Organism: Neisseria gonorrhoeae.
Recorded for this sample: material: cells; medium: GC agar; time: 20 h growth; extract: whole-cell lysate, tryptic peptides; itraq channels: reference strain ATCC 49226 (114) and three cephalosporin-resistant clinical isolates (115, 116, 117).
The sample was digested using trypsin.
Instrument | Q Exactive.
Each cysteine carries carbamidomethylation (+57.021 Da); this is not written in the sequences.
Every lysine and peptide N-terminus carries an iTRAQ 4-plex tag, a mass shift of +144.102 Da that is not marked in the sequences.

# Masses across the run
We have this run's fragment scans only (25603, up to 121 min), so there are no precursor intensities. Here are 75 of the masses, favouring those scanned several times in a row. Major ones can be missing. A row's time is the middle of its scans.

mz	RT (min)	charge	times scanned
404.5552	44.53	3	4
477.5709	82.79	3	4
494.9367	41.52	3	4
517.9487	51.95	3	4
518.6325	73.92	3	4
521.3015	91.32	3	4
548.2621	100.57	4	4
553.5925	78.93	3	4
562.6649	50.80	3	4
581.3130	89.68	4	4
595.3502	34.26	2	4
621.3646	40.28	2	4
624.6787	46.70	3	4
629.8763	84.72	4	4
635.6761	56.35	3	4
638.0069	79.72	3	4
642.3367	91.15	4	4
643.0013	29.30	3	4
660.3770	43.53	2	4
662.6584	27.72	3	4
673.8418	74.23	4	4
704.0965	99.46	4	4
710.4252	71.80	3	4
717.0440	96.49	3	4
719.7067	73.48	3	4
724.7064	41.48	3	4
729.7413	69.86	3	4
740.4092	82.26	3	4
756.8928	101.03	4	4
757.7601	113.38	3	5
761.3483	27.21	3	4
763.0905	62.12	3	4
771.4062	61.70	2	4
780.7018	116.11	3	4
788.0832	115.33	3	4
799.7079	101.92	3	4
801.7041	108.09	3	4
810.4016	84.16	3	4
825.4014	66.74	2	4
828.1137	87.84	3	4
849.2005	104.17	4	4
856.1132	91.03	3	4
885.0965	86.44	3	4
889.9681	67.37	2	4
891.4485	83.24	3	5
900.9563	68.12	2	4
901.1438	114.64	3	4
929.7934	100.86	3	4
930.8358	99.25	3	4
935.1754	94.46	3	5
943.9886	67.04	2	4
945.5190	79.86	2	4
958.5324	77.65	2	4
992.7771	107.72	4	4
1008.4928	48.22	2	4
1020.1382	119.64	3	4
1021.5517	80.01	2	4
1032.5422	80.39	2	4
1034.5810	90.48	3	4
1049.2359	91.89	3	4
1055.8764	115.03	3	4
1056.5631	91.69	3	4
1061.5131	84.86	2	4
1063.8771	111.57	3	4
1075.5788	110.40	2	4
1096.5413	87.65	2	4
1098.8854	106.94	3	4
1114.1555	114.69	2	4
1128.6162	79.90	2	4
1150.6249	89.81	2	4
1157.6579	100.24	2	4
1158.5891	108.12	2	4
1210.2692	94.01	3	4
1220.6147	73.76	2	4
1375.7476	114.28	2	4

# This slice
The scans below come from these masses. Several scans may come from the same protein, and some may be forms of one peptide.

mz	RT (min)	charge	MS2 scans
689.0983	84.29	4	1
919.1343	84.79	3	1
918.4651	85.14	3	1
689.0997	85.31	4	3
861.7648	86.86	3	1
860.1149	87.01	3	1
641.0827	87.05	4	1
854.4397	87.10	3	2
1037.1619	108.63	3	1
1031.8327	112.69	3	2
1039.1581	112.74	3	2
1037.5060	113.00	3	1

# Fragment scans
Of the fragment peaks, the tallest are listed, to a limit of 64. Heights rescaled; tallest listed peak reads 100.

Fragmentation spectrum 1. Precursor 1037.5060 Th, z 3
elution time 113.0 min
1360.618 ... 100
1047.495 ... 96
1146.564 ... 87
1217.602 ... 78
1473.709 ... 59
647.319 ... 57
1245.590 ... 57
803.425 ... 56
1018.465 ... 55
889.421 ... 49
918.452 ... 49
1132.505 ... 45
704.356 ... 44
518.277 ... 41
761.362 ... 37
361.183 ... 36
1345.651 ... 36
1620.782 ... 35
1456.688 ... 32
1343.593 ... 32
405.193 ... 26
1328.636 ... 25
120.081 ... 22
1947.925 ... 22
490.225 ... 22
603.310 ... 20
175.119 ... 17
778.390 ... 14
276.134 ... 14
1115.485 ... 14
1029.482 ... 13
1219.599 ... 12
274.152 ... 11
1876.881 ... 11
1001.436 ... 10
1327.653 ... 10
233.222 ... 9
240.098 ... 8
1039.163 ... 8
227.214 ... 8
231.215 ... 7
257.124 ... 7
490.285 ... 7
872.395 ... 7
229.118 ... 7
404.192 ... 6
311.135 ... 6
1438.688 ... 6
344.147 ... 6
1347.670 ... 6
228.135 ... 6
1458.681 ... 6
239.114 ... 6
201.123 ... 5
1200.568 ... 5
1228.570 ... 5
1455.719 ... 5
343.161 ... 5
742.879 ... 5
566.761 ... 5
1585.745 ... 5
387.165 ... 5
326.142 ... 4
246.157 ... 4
Candidates, best first:
- EM[Oxidation]LENQENLDLFQQAVEDVTLEGER as its M+1 isotope 0.75
- EM[Oxidation]LEN[Deamidated]QENLDLFQQAVEDVTLEGER 0.05
- EM[Oxidation]LENQEN[Deamidated]LDLFQQAVEDVTLEGER 0.05
The extra dalton could be deamidation or an isotope peak.
From: tRNA uridine 5-carboxymethylaminomethyl modification enzyme MnmG (mnmG, Q5F5Y0)
Fragment assignments (best match): 120.081 immonium F, 175.119 y1, 201.123 VT internal, 228.135 NL internal, 229.118 LD internal, 246.157 a1, 257.124 QQ internal, 274.152 b1, 276.134 FQ internal, 343.161 NLD internal, 344.147 VED internal, 361.183 y3, 404.192 FQQ internal, 490.225 y4, 603.310 y5, 704.356 y6, 803.425 y7, 918.452 y8, 1029.482 y9-H2O, 1047.495 y9, 1146.564 y10, 1200.568 y11-NH3, 1217.602 y11, 1327.653 y12-H2O, 1328.636 y12-NH3, 1345.651 y12, 1455.719 y13-H2O, 1456.688 y13-NH3, 1473.709 y13, 1620.782 y14

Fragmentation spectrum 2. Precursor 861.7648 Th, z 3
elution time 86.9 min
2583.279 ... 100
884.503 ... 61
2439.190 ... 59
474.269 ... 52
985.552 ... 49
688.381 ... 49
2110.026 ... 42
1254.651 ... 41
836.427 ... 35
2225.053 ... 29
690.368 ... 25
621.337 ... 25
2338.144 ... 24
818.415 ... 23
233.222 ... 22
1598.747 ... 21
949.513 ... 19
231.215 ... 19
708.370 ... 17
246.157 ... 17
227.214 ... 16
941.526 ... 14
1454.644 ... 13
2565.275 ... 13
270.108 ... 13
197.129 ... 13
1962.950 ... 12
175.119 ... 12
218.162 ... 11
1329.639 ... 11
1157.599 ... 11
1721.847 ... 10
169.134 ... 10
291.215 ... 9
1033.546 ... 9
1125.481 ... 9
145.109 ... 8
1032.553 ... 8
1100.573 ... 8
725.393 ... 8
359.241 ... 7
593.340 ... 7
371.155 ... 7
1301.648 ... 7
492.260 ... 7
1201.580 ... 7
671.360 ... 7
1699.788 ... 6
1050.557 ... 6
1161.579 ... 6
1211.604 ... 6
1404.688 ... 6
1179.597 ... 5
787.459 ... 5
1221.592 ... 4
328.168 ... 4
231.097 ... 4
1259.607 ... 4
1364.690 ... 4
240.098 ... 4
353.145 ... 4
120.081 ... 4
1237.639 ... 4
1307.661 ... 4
Candidates, best first:
- TIDFSQLTEQPGDTPVPVMSVR plus a sodium ion in place of a proton (+21.982 Da), site not determined 0.90
From: tRNA uridine 5-carboxymethylaminomethyl modification enzyme MnmG (mnmG, Q5F5Y0)
Fragment assignments: 120.081 immonium F, 145.109 whole tag, 169.134 PV-CO internal, 175.119 y1, 197.129 PV internal, 218.162 a1, 246.157 b1, 270.108 PGD internal, 328.168 PVM internal, 359.241 b2, 371.155 PGDT internal, 474.269 b3, 492.260 y4, 593.340 a4, 621.337 b4, 671.360 y6-NH3, 688.381 y6, 708.370 b5, 818.415 b6-H2O, 836.427 b6, 884.503 y8, 949.513 b7, 985.552 y9, 1032.553 b8-H2O, 1050.557 b8, 1100.573 y10, 1157.599 y11, 1201.580 b9, 1254.651 y12, 1301.648 a10, 1329.639 b10, 1364.690 y13-H2O, 1598.747 b13, 1699.788 b14, 1962.950 y18, 2110.026 y19, 2225.053 y20, 2338.144 y21, 2583.279 parent

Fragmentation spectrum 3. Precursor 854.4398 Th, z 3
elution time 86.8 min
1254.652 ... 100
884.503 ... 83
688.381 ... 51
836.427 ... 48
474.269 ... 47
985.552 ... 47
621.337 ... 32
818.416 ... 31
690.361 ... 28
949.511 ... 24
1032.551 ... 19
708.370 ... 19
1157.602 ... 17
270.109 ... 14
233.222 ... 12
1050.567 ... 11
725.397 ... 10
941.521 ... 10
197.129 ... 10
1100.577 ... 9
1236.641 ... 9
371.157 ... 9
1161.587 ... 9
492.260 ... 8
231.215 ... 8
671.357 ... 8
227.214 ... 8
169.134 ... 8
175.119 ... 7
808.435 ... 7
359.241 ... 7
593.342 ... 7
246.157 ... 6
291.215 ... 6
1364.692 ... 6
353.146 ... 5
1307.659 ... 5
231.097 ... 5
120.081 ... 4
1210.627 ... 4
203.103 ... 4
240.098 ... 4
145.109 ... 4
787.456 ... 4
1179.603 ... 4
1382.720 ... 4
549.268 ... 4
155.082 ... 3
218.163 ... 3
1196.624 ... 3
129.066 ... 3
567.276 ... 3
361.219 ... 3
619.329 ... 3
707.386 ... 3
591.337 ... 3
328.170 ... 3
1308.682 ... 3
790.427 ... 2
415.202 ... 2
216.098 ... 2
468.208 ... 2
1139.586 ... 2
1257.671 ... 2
Relative to scan 2, this peptide measures about 21.97 Da lighter. Recurring here: scan 2's y1, y4, y6, y8, y9, y10, y11 and y12. Shifted by that mass: that scan's b9 to 1179.603, b10 to 1307.659.
Candidates, best first:
- TIDFSQLTEQPGDTPVPVMSVR 0.99
From: tRNA uridine 5-carboxymethylaminomethyl modification enzyme MnmG (mnmG, Q5F5Y0)
Fragment assignments: 120.081 immonium F, 145.109 whole tag, 155.082 PG internal, 169.134 PV-CO internal, 175.119 y1, 197.129 PV internal, 203.103 TE-CO internal, 216.098 SQ internal, 218.163 a1, 231.097 TE internal, 246.157 b1, 270.109 PGD internal, 328.170 PVM internal, 359.241 b2, 361.219 y3, 371.157 PGDT internal, 415.202 PVMS internal, 468.208 PGDTP internal, 474.269 b3, 492.260 y4, 567.276 PGDTPV internal, 593.342 a4, 621.337 b4, 671.357 y6-NH3, 688.381 y6, 690.361 b5-H2O, 708.370 b5, 787.456 y7, 808.435 a6, 818.416 b6-H2O, 836.427 b6, 884.503 y8, 949.511 b7, 985.552 y9, 1032.551 b8-H2O, 1050.567 b8, 1100.577 y10, 1139.586 y11-H2O, 1157.602 y11, 1161.587 b9-H2O, 1179.603 b9, 1236.641 y12-H2O, 1254.652 y12, 1307.659 b10, 1364.692 y13-H2O, 1382.720 y13

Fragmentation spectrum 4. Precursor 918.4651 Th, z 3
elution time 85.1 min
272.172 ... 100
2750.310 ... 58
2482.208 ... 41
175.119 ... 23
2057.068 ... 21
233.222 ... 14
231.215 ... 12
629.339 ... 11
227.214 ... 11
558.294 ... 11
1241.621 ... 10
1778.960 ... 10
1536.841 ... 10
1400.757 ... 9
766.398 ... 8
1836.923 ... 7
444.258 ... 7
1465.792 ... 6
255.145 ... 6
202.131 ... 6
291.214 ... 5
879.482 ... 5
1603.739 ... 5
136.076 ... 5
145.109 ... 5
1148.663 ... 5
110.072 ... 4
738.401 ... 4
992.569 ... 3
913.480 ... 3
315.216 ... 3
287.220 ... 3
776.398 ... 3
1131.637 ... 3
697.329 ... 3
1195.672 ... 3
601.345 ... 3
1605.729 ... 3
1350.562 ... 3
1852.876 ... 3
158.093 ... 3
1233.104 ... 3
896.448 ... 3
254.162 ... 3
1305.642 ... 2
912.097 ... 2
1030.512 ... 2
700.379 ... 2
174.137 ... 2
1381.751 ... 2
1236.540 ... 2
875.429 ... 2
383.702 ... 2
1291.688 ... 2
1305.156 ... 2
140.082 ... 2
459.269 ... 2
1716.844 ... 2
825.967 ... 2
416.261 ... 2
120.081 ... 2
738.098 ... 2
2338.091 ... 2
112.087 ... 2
Candidates, best first:
- GLENAHILRPGYAIEYDYFDPR 0.99
From: tRNA uridine 5-carboxymethylaminomethyl modification enzyme MnmG (mnmG, Q5F5Y0)
Fragment assignments: 110.072 immonium H, 112.087 immonium R-NH3, 120.081 immonium F, 136.076 immonium Y, 145.109 whole tag, 158.093 y1-NH3, 174.137 a1, 175.119 y1, 202.131 b1, 254.162 y2-H2O, 255.145 y2-NH3, 272.172 y2, 287.220 a2, 315.216 b2, 383.702 b6++, 416.261 a3, 444.258 b3, 558.294 b4, 601.345 a5, 629.339 b5, 697.329 y5, 738.401 a6, 766.398 b6, 879.482 b7, 992.569 b8, 1131.637 b9-NH3, 1148.663 b9, 1233.104 b20-NH3++, 1241.621 b20++, 1465.792 b12, 1536.841 b13, 1605.729 y13, 1778.960 b15, 2057.068 b17, 2482.208 b20

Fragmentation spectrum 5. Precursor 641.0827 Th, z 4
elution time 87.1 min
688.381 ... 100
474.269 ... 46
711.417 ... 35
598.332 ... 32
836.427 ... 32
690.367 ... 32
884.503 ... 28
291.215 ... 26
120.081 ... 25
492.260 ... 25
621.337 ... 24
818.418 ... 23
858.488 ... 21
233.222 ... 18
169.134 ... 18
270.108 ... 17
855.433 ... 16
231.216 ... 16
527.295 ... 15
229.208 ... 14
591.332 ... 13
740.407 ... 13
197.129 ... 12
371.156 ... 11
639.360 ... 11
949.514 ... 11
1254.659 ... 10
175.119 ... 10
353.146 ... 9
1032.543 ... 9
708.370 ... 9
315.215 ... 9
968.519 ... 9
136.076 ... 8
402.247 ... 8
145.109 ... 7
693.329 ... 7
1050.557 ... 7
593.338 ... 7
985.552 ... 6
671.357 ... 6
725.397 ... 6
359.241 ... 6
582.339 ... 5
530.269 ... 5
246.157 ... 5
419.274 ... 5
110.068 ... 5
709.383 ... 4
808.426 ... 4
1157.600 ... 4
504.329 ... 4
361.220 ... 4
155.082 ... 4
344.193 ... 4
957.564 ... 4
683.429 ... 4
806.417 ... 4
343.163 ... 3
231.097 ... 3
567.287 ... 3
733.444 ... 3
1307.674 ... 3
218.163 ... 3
Same neutral mass as scan 3, in a different charge state and at about the same time. Shared peaks include scan 3's y1, y3, y4, y6, y8, y9, y11 and y12.
Candidates, best first:
- TIDFSQLTEQPGDTPVPVMSVR 0.99
From: tRNA uridine 5-carboxymethylaminomethyl modification enzyme MnmG (mnmG, Q5F5Y0)
Fragment assignments: 120.081 immonium F, 145.109 whole tag, 155.082 PG internal, 169.134 PV-CO internal, 175.119 y1, 197.129 PV internal, 218.163 a1, 231.097 TE internal, 246.157 b1, 270.108 PGD internal, 344.193 y3-NH3, 359.241 b2, 361.220 y3, 371.156 PGDT internal, 474.269 b3, 492.260 y4, 591.332 y5, 593.338 a4, 621.337 b4, 671.357 y6-NH3, 688.381 y6, 708.370 b5, 818.418 b6-H2O, 836.427 b6, 884.503 y8, 949.514 b7, 968.519 y9-NH3, 985.552 y9, 1032.543 b8-H2O, 1050.557 b8, 1157.600 y11, 1254.659 y12

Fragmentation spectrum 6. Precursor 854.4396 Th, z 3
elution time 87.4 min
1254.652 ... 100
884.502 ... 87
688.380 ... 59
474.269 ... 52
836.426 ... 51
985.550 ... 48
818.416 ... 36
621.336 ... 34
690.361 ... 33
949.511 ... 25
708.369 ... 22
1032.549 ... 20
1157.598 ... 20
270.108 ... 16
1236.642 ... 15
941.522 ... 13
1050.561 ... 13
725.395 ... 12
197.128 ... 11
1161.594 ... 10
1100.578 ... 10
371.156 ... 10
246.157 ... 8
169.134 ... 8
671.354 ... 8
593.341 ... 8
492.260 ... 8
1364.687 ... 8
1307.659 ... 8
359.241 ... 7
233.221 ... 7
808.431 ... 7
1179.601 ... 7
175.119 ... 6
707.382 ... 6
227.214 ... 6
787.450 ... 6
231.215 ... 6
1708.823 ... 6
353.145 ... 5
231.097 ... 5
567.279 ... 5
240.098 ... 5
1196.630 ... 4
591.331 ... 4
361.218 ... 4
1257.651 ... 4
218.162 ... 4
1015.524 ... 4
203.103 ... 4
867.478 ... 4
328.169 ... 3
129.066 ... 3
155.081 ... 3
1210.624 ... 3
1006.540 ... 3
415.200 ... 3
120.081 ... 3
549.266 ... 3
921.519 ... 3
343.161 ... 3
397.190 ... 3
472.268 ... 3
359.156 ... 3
Same precursor as scan 3. The peaks in common include scan 3's y4, y6, y7, y8, y9, y10, y11 and y12.
Candidates, best first:
- TIDFSQLTEQPGDTPVPVMSVR 0.99
From: tRNA uridine 5-carboxymethylaminomethyl modification enzyme MnmG (mnmG, Q5F5Y0)
Fragment assignments: 120.081 immonium F, 155.081 PG internal, 169.134 PV-CO internal, 175.119 y1, 197.128 PV internal, 203.103 TE-CO internal, 218.162 a1, 231.097 TE internal, 246.157 b1, 270.108 PGD internal, 328.169 PVM internal, 359.156 TEQ internal, 359.241 b2, 361.218 y3, 371.156 PGDT internal, 415.200 PVMS internal, 474.269 b3, 492.260 y4, 567.279 PGDTPV internal, 591.331 y5, 593.341 a4, 621.336 b4, 671.354 y6-NH3, 688.380 y6, 690.361 b5-H2O, 708.369 b5, 787.450 y7, 808.431 a6, 818.416 b6-H2O, 836.426 b6, 867.478 y8-NH3, 884.502 y8, 921.519 a7, 949.511 b7, 985.550 y9, 1032.549 b8-H2O, 1050.561 b8, 1100.578 y10, 1157.598 y11, 1161.594 b9-H2O, 1179.601 b9, 1236.642 y12-H2O, 1254.652 y12, 1307.659 b10, 1364.687 y13-H2O

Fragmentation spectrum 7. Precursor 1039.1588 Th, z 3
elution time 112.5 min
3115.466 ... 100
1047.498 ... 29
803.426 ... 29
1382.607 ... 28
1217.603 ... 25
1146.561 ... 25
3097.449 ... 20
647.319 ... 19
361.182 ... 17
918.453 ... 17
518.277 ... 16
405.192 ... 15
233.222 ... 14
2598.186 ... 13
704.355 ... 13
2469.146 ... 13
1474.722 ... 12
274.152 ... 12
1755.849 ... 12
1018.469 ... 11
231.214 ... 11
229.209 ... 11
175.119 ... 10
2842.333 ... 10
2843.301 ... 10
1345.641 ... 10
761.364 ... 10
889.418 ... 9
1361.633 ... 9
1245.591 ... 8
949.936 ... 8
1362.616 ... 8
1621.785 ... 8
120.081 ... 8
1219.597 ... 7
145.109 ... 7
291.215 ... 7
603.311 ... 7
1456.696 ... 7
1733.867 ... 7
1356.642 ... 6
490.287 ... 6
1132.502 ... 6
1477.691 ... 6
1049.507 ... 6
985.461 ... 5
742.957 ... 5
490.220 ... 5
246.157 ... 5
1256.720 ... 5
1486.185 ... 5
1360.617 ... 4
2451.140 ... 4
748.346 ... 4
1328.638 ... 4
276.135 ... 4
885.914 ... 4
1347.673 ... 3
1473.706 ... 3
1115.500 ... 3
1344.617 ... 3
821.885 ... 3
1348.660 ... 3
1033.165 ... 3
Candidates, best first: unknown

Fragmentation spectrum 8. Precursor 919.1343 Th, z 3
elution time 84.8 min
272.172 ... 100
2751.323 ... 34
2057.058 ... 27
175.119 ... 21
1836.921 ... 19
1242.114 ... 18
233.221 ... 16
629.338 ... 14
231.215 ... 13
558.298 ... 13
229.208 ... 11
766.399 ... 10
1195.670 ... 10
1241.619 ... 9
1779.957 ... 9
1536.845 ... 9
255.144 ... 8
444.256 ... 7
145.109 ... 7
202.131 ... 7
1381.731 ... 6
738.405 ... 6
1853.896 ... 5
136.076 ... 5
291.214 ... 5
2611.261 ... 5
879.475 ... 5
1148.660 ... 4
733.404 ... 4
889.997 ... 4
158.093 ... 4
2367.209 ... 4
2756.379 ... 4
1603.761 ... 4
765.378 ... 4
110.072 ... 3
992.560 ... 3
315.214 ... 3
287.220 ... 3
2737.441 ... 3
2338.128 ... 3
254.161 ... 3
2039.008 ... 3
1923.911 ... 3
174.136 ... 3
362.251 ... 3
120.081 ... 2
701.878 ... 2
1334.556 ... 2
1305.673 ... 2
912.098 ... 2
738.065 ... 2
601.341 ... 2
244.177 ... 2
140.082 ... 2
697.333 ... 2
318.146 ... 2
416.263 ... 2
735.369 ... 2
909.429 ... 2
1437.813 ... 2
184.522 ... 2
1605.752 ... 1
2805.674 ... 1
Candidates, best first:
- GLENAHILRPGYAIEYDYFDPR as its M+2 isotope 0.99
From: tRNA uridine 5-carboxymethylaminomethyl modification enzyme MnmG (mnmG, Q5F5Y0)
Fragment assignments: 110.072 immonium H, 120.081 immonium F, 136.076 immonium Y, 145.109 whole tag, 158.093 y1-NH3, 174.136 a1, 175.119 y1, 202.131 b1, 254.161 y2-H2O, 255.144 y2-NH3, 272.172 y2, 287.220 a2, 315.214 b2, 318.146 PGY internal, 416.263 a3, 444.256 b3, 558.298 b4, 601.341 a5, 629.338 b5, 697.333 y5, 733.404 b12++, 738.405 a6, 766.399 b6, 879.475 b7, 889.997 b15++, 992.560 b8, 1148.660 b9, 1241.619 b20++, 1242.114 b20++ iso1, 1536.845 b13, 1605.752 y13, 2039.008 b17-H2O, 2057.058 b17, 2367.209 b19

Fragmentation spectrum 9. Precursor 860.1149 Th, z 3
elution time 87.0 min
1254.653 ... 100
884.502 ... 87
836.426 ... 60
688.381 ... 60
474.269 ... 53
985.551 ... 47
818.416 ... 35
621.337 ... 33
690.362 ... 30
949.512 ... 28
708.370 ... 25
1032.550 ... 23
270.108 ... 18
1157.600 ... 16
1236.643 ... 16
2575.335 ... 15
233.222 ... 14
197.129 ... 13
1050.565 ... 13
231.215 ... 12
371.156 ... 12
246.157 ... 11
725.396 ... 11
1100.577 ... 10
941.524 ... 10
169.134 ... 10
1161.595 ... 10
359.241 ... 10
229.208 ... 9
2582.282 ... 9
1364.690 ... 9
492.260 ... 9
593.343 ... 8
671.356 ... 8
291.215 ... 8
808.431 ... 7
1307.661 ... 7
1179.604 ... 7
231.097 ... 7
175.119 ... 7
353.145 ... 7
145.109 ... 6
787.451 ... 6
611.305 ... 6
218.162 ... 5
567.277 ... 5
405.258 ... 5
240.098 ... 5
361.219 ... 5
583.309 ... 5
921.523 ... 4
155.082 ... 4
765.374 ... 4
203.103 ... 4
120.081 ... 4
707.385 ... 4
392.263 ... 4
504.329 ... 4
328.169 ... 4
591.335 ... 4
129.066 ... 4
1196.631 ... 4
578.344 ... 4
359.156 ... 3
Candidates, best first:
- TIDFSQLTEQP[Oxidation]GDTPVPVMSVR as its M+1 isotope 0.90
From: tRNA uridine 5-carboxymethylaminomethyl modification enzyme MnmG (mnmG, Q5F5Y0)
Fragment assignments: 120.081 immonium F, 145.109 whole tag, 169.134 PV-CO internal, 175.119 y1, 197.129 PV internal, 203.103 TE-CO internal, 218.162 a1, 231.097 TE internal, 246.157 b1, 328.169 PVM internal, 353.145 EQP[Oxidation]-H2O internal, 359.156 TEQ internal, 359.241 b2, 361.219 y3, 371.156 EQP[Oxidation] internal, 474.269 b3, 492.260 y4, 593.343 a4, 621.337 b4, 671.356 y6-NH3, 688.381 y6, 690.362 b5-H2O, 708.370 b5, 787.451 y7, 808.431 a6, 818.416 b6-H2O, 836.426 b6, 884.502 y8, 921.523 a7, 949.512 b7, 985.551 y9, 1032.550 b8-H2O, 1050.565 b8, 1100.577 y10, 1157.600 y11, 1161.595 b9-H2O, 1179.604 b9, 1307.661 b10

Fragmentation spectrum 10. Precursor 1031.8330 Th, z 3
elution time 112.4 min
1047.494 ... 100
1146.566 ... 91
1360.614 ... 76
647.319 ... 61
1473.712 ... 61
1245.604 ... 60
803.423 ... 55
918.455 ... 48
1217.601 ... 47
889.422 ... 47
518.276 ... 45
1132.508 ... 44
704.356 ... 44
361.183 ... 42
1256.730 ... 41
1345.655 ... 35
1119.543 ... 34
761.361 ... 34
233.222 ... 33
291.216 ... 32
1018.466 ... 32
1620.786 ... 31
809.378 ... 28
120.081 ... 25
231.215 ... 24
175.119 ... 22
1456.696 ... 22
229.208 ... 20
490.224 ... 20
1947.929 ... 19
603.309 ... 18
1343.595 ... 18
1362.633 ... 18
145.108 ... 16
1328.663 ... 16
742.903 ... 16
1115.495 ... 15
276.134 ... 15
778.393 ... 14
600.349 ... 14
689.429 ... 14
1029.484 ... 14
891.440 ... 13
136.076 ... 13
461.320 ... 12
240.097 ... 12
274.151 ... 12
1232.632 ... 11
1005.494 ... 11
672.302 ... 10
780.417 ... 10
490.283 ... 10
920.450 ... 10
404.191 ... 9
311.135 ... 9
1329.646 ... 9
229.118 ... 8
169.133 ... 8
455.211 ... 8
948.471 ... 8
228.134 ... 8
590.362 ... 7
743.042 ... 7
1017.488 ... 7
Candidates, best first:
- EMLENQENLDLFQQAVEDVTLEGER 0.99
From: tRNA uridine 5-carboxymethylaminomethyl modification enzyme MnmG (mnmG, Q5F5Y0)
Fragment assignments: 120.081 immonium F, 145.108 whole tag, 175.119 y1, 228.134 NL internal, 229.118 LD internal, 274.151 b1, 276.134 FQ internal, 361.183 y3, 404.191 FQQ internal, 490.224 y4, 490.283 a3, 518.276 b3, 603.309 y5, 647.319 b4, 704.356 y6, 761.361 b5, 803.423 y7, 889.422 b6, 918.455 y8, 1018.466 b7, 1029.484 y9-H2O, 1047.494 y9, 1132.508 b8, 1146.566 y10, 1217.601 y11, 1245.604 b9, 1343.595 b10-NH3, 1345.655 y12, 1360.614 b10, 1473.712 b11, 1620.786 b12, 1947.929 b15

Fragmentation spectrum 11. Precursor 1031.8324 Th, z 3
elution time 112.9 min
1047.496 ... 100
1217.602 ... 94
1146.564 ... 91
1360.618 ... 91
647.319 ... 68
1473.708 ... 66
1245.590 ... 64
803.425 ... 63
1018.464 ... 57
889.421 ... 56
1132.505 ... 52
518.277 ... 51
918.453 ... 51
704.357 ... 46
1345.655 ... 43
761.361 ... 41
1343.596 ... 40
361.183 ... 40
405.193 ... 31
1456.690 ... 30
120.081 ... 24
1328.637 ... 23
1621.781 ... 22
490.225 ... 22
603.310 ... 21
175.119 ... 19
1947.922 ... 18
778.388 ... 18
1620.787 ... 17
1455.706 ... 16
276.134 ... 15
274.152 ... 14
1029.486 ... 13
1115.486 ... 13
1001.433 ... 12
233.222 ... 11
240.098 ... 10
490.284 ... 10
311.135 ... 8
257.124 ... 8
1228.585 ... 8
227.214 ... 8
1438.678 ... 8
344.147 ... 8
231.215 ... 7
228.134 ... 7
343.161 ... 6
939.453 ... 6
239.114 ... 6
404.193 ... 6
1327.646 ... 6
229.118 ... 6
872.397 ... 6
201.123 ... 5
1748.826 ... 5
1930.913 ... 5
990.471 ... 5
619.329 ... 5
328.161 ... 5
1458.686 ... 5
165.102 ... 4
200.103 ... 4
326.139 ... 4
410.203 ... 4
Same precursor as scan 10. The peaks in common include that scan's y5, y6, y7, y8, y9, y10, y11 and y12.
Candidates, best first:
- EMLENQENLDLFQQAVEDVTLEGER 0.99
From: tRNA uridine 5-carboxymethylaminomethyl modification enzyme MnmG (mnmG, Q5F5Y0)
Fragment assignments: 120.081 immonium F, 175.119 y1, 200.103 QA internal, 201.123 VT internal, 228.134 NL internal, 229.118 LD internal, 257.124 QQ internal, 274.152 b1, 276.134 FQ internal, 328.161 QQA internal, 343.161 NLD internal, 344.147 VED internal, 361.183 y3, 404.193 FQQ internal, 405.193 b2, 490.225 y4, 490.284 a3, 518.277 b3, 603.310 y5, 647.319 b4, 704.357 y6, 761.361 b5, 803.425 y7, 872.397 b6-NH3, 889.421 b6, 918.453 y8, 990.471 a7, 1001.433 b7-NH3, 1018.464 b7, 1029.486 y9-H2O, 1047.496 y9, 1115.486 b8-NH3, 1132.505 b8, 1146.564 y10, 1217.602 y11, 1245.590 b9, 1327.646 y12-H2O, 1328.637 y12-NH3, 1343.596 b10-NH3, 1345.655 y12, 1360.618 b10, 1473.708 b11, 1748.826 b13, 1930.913 b15-NH3, 1947.922 b15

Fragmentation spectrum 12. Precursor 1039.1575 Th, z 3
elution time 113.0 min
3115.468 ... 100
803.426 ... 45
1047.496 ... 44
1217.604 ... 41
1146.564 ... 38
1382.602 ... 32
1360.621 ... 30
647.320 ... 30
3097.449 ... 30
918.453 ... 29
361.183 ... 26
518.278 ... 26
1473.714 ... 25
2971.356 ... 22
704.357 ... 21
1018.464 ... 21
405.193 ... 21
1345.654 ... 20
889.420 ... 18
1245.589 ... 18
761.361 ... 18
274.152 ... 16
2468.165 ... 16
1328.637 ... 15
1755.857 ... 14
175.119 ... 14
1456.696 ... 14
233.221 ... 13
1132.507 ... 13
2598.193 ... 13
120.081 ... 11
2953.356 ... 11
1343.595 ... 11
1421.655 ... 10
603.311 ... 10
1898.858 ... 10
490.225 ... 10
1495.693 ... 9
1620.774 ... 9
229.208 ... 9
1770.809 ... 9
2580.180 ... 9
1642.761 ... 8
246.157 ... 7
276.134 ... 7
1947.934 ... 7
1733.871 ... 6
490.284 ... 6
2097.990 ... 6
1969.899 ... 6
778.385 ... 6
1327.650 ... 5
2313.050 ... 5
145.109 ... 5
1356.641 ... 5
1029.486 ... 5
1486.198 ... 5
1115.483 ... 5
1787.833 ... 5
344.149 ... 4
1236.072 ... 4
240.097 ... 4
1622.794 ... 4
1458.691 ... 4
Relative to scan 10, the neutral mass is about 21.97 Da heavier. Recurring here: scan 10's y5, y6, y7, y8, y9, y10, y11 and y12. Shifted by that mass: that scan's b10 to 1382.602, b11 to 1495.693, b12 to 1642.761, b15 to 1969.899.
Candidates, best first:
- EMLENQENLDLFQQAVEDVTLEGER plus a sodium ion in place of a proton (+21.982 Da), site not determined 0.90
From: tRNA uridine 5-carboxymethylaminomethyl modification enzyme MnmG (mnmG, Q5F5Y0)
Fragment assignments: 120.081 immonium F, 145.109 whole tag, 175.119 y1, 246.157 a1, 274.152 b1, 276.134 FQ internal, 361.183 y3, 405.193 b2, 490.225 y4, 490.284 a3, 518.278 b3, 603.311 y5, 647.320 b4, 704.357 y6, 761.361 b5, 803.426 y7, 889.420 b6, 918.453 y8, 1018.464 b7, 1029.486 y9-H2O, 1047.496 y9, 1115.483 b8-NH3, 1132.507 b8, 1146.564 y10, 1217.604 y11, 1245.589 b9, 1327.650 y12-H2O, 1328.637 y12-NH3, 1345.654 y12, 1382.602 b10, 1421.655 y24++, 1456.696 y13-NH3, 1473.714 y13, 1495.693 b11, 1620.774 y14, 1642.761 b12, 1733.871 y15, 1770.809 b13, 1898.858 b14, 1969.899 b15, 2097.990 y18, 2313.050 b18, 2580.180 y22-H2O, 2598.193 y22, 3115.468 parent

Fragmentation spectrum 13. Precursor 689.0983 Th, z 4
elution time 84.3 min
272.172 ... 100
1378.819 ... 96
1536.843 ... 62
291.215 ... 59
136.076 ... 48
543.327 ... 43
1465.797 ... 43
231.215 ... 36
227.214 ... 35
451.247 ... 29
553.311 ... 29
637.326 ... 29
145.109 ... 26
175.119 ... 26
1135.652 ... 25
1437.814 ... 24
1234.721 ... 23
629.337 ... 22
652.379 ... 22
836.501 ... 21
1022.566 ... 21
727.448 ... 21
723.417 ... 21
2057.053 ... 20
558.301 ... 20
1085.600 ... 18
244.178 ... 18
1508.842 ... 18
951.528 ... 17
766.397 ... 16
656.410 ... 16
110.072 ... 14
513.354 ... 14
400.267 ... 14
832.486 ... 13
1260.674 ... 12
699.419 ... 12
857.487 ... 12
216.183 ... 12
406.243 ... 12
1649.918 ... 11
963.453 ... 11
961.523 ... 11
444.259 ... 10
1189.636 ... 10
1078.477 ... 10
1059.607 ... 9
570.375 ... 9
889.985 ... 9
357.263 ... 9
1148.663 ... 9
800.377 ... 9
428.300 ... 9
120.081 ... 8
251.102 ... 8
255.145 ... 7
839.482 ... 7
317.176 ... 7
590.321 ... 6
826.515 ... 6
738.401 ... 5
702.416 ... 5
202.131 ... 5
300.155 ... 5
The same neutral mass as scan 4, in a different charge state. The peaks in common include scan 4's b5, b6, b9, b12, b13, b17, y1 and y2.
Candidates, best first:
- GLENAHILRPGYAIEYDYFDPR 0.99
From: tRNA uridine 5-carboxymethylaminomethyl modification enzyme MnmG (mnmG, Q5F5Y0)
Fragment assignments: 110.072 immonium H, 120.081 immonium F, 136.076 immonium Y, 145.109 whole tag, 175.119 y1, 202.131 b1, 255.145 y2-NH3, 272.172 y2, 444.259 b3, 558.301 b4, 629.337 b5, 738.401 a6, 766.397 b6, 889.985 b15++, 1148.663 b9, 1437.814 a12, 1465.797 b12, 1508.842 a13, 1536.843 b13, 1649.918 b14, 2057.053 b17

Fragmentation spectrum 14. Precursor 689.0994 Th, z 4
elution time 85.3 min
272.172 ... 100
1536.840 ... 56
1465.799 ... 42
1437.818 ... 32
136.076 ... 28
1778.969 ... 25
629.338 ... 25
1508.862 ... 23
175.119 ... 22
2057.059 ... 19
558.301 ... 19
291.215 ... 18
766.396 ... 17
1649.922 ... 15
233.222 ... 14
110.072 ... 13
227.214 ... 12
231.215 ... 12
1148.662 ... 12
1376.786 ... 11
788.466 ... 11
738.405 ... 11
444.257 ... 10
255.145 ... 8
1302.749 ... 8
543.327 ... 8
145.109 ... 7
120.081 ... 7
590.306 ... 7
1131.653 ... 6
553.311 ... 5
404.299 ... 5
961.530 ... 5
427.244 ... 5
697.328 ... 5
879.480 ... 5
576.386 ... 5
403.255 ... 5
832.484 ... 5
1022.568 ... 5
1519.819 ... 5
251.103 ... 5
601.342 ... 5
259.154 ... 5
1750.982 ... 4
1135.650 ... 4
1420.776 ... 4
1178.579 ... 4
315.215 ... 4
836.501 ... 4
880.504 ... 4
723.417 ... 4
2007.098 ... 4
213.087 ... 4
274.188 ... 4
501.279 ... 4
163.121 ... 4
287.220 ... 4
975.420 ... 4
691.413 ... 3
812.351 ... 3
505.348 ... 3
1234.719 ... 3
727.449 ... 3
The same precursor as scan 13. Shared peaks include that scan's b6, b9, b12, b13, b14, b17, y1 and y2.
Candidates, best first:
- GLENAHILRPGYAIEYDYFDPR 0.99
From: tRNA uridine 5-carboxymethylaminomethyl modification enzyme MnmG (mnmG, Q5F5Y0)
Fragment assignments: 110.072 immonium H, 120.081 immonium F, 136.076 immonium Y, 145.109 whole tag, 175.119 y1, 213.087 DP internal, 255.145 y2-NH3, 272.172 y2, 287.220 a2, 315.215 b2, 444.257 b3, 558.301 b4, 601.342 a5, 629.338 b5, 697.328 y5, 738.405 a6, 766.396 b6, 812.351 y6, 879.480 b7, 975.420 y7, 1148.662 b9, 1302.749 b11, 1465.799 b12, 1519.819 b13-NH3, 1536.840 b13, 1649.922 b14, 1750.982 a15, 1778.969 b15, 2057.059 b17

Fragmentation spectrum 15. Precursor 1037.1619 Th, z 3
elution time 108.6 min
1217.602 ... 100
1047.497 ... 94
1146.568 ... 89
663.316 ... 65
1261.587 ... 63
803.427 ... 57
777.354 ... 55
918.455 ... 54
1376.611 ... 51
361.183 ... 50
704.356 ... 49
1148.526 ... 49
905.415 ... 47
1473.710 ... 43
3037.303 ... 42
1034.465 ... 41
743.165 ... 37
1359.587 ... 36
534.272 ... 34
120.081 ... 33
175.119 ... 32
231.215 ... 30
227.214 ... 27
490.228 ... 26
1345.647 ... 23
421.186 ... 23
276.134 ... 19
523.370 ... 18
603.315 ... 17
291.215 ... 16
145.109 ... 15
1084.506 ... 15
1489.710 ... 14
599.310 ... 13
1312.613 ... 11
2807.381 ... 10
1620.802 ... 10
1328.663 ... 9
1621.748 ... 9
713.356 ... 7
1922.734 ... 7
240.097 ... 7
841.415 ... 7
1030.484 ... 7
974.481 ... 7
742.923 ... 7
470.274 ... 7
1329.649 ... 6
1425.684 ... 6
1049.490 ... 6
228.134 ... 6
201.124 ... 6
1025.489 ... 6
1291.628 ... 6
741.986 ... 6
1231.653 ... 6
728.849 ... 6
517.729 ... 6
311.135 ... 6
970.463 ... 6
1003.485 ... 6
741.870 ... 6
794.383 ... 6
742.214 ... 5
Relative to scan 10, this peptide measures about 15.99 Da heavier. The peaks in common include scan 10's y5, y6, y7, y8, y9, y10, y11 and y12. Shifted by that mass: that scan's b3 to 534.272, b4 to 663.316, b5 to 777.354, b6 to 905.415, b7 to 1034.465.
Candidates, best first:
- EM[Oxidation]LENQENLDLFQQAVEDVTLEGER 0.99
From: tRNA uridine 5-carboxymethylaminomethyl modification enzyme MnmG (mnmG, Q5F5Y0)
Fragment assignments: 120.081 immonium F, 145.109 whole tag, 175.119 y1, 201.124 VT internal, 228.134 NL internal, 276.134 FQ internal, 361.183 y3, 421.186 b2, 470.274 b3-CH4SO, 490.228 y4, 534.272 b3, 603.315 y5, 663.316 b4, 704.356 y6, 713.356 b5-CH4SO, 728.849 y13-NH3++, 777.354 b5, 803.427 y7, 841.415 b6-CH4SO, 905.415 b6, 918.455 y8, 970.463 b7-CH4SO, 1030.484 y9-NH3, 1034.465 b7, 1047.497 y9, 1084.506 b8-CH4SO, 1146.568 y10, 1217.602 y11, 1261.587 b9, 1312.613 b10-CH4SO, 1345.647 y12, 1359.587 b10-NH3, 1376.611 b10, 1473.710 y13, 1489.710 b11, 1620.802 y14

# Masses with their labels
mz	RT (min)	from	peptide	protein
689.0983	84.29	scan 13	GLENAHILRPGYAIEYDYFDPR	mnmG
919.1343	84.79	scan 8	GLENAHILRPGYAIEYDYFDPR as its M+2 isotope	mnmG
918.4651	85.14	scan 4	GLENAHILRPGYAIEYDYFDPR	mnmG
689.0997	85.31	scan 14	GLENAHILRPGYAIEYDYFDPR	mnmG
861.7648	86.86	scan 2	TIDFSQLTEQPGDTPVPVMSVR and a sodium ion in place of a proton (+21.982 Da), position not fixed by the fragments	mnmG
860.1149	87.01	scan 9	TIDFSQLTEQP[Oxidation]GDTPVPVMSVR as its M+1 isotope	mnmG
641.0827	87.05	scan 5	TIDFSQLTEQPGDTPVPVMSVR	mnmG
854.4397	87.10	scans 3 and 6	TIDFSQLTEQPGDTPVPVMSVR	mnmG
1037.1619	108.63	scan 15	EM[Oxidation]LENQENLDLFQQAVEDVTLEGER	mnmG
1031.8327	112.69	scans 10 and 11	EMLENQENLDLFQQAVEDVTLEGER	mnmG
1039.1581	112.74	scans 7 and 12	EMLENQENLDLFQQAVEDVTLEGER and a sodium ion in place of a proton (+21.982 Da), position not fixed by the fragments	mnmG
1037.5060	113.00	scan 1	EM[Oxidation]LENQENLDLFQQAVEDVTLEGER as its M+1 isotope (uncertain)	mnmG

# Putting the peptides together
- Scans 1, 2, 3, 4, 5, 6, 8, 9, 10, 11, 12, 13, 14 and 15: 3 peptides of tRNA uridine 5-carboxymethylaminomethyl modification enzyme MnmG (mnmG, Q5F5Y0). These scans cover residues 113-137, 212-233 and 333-354 of its 631 residues.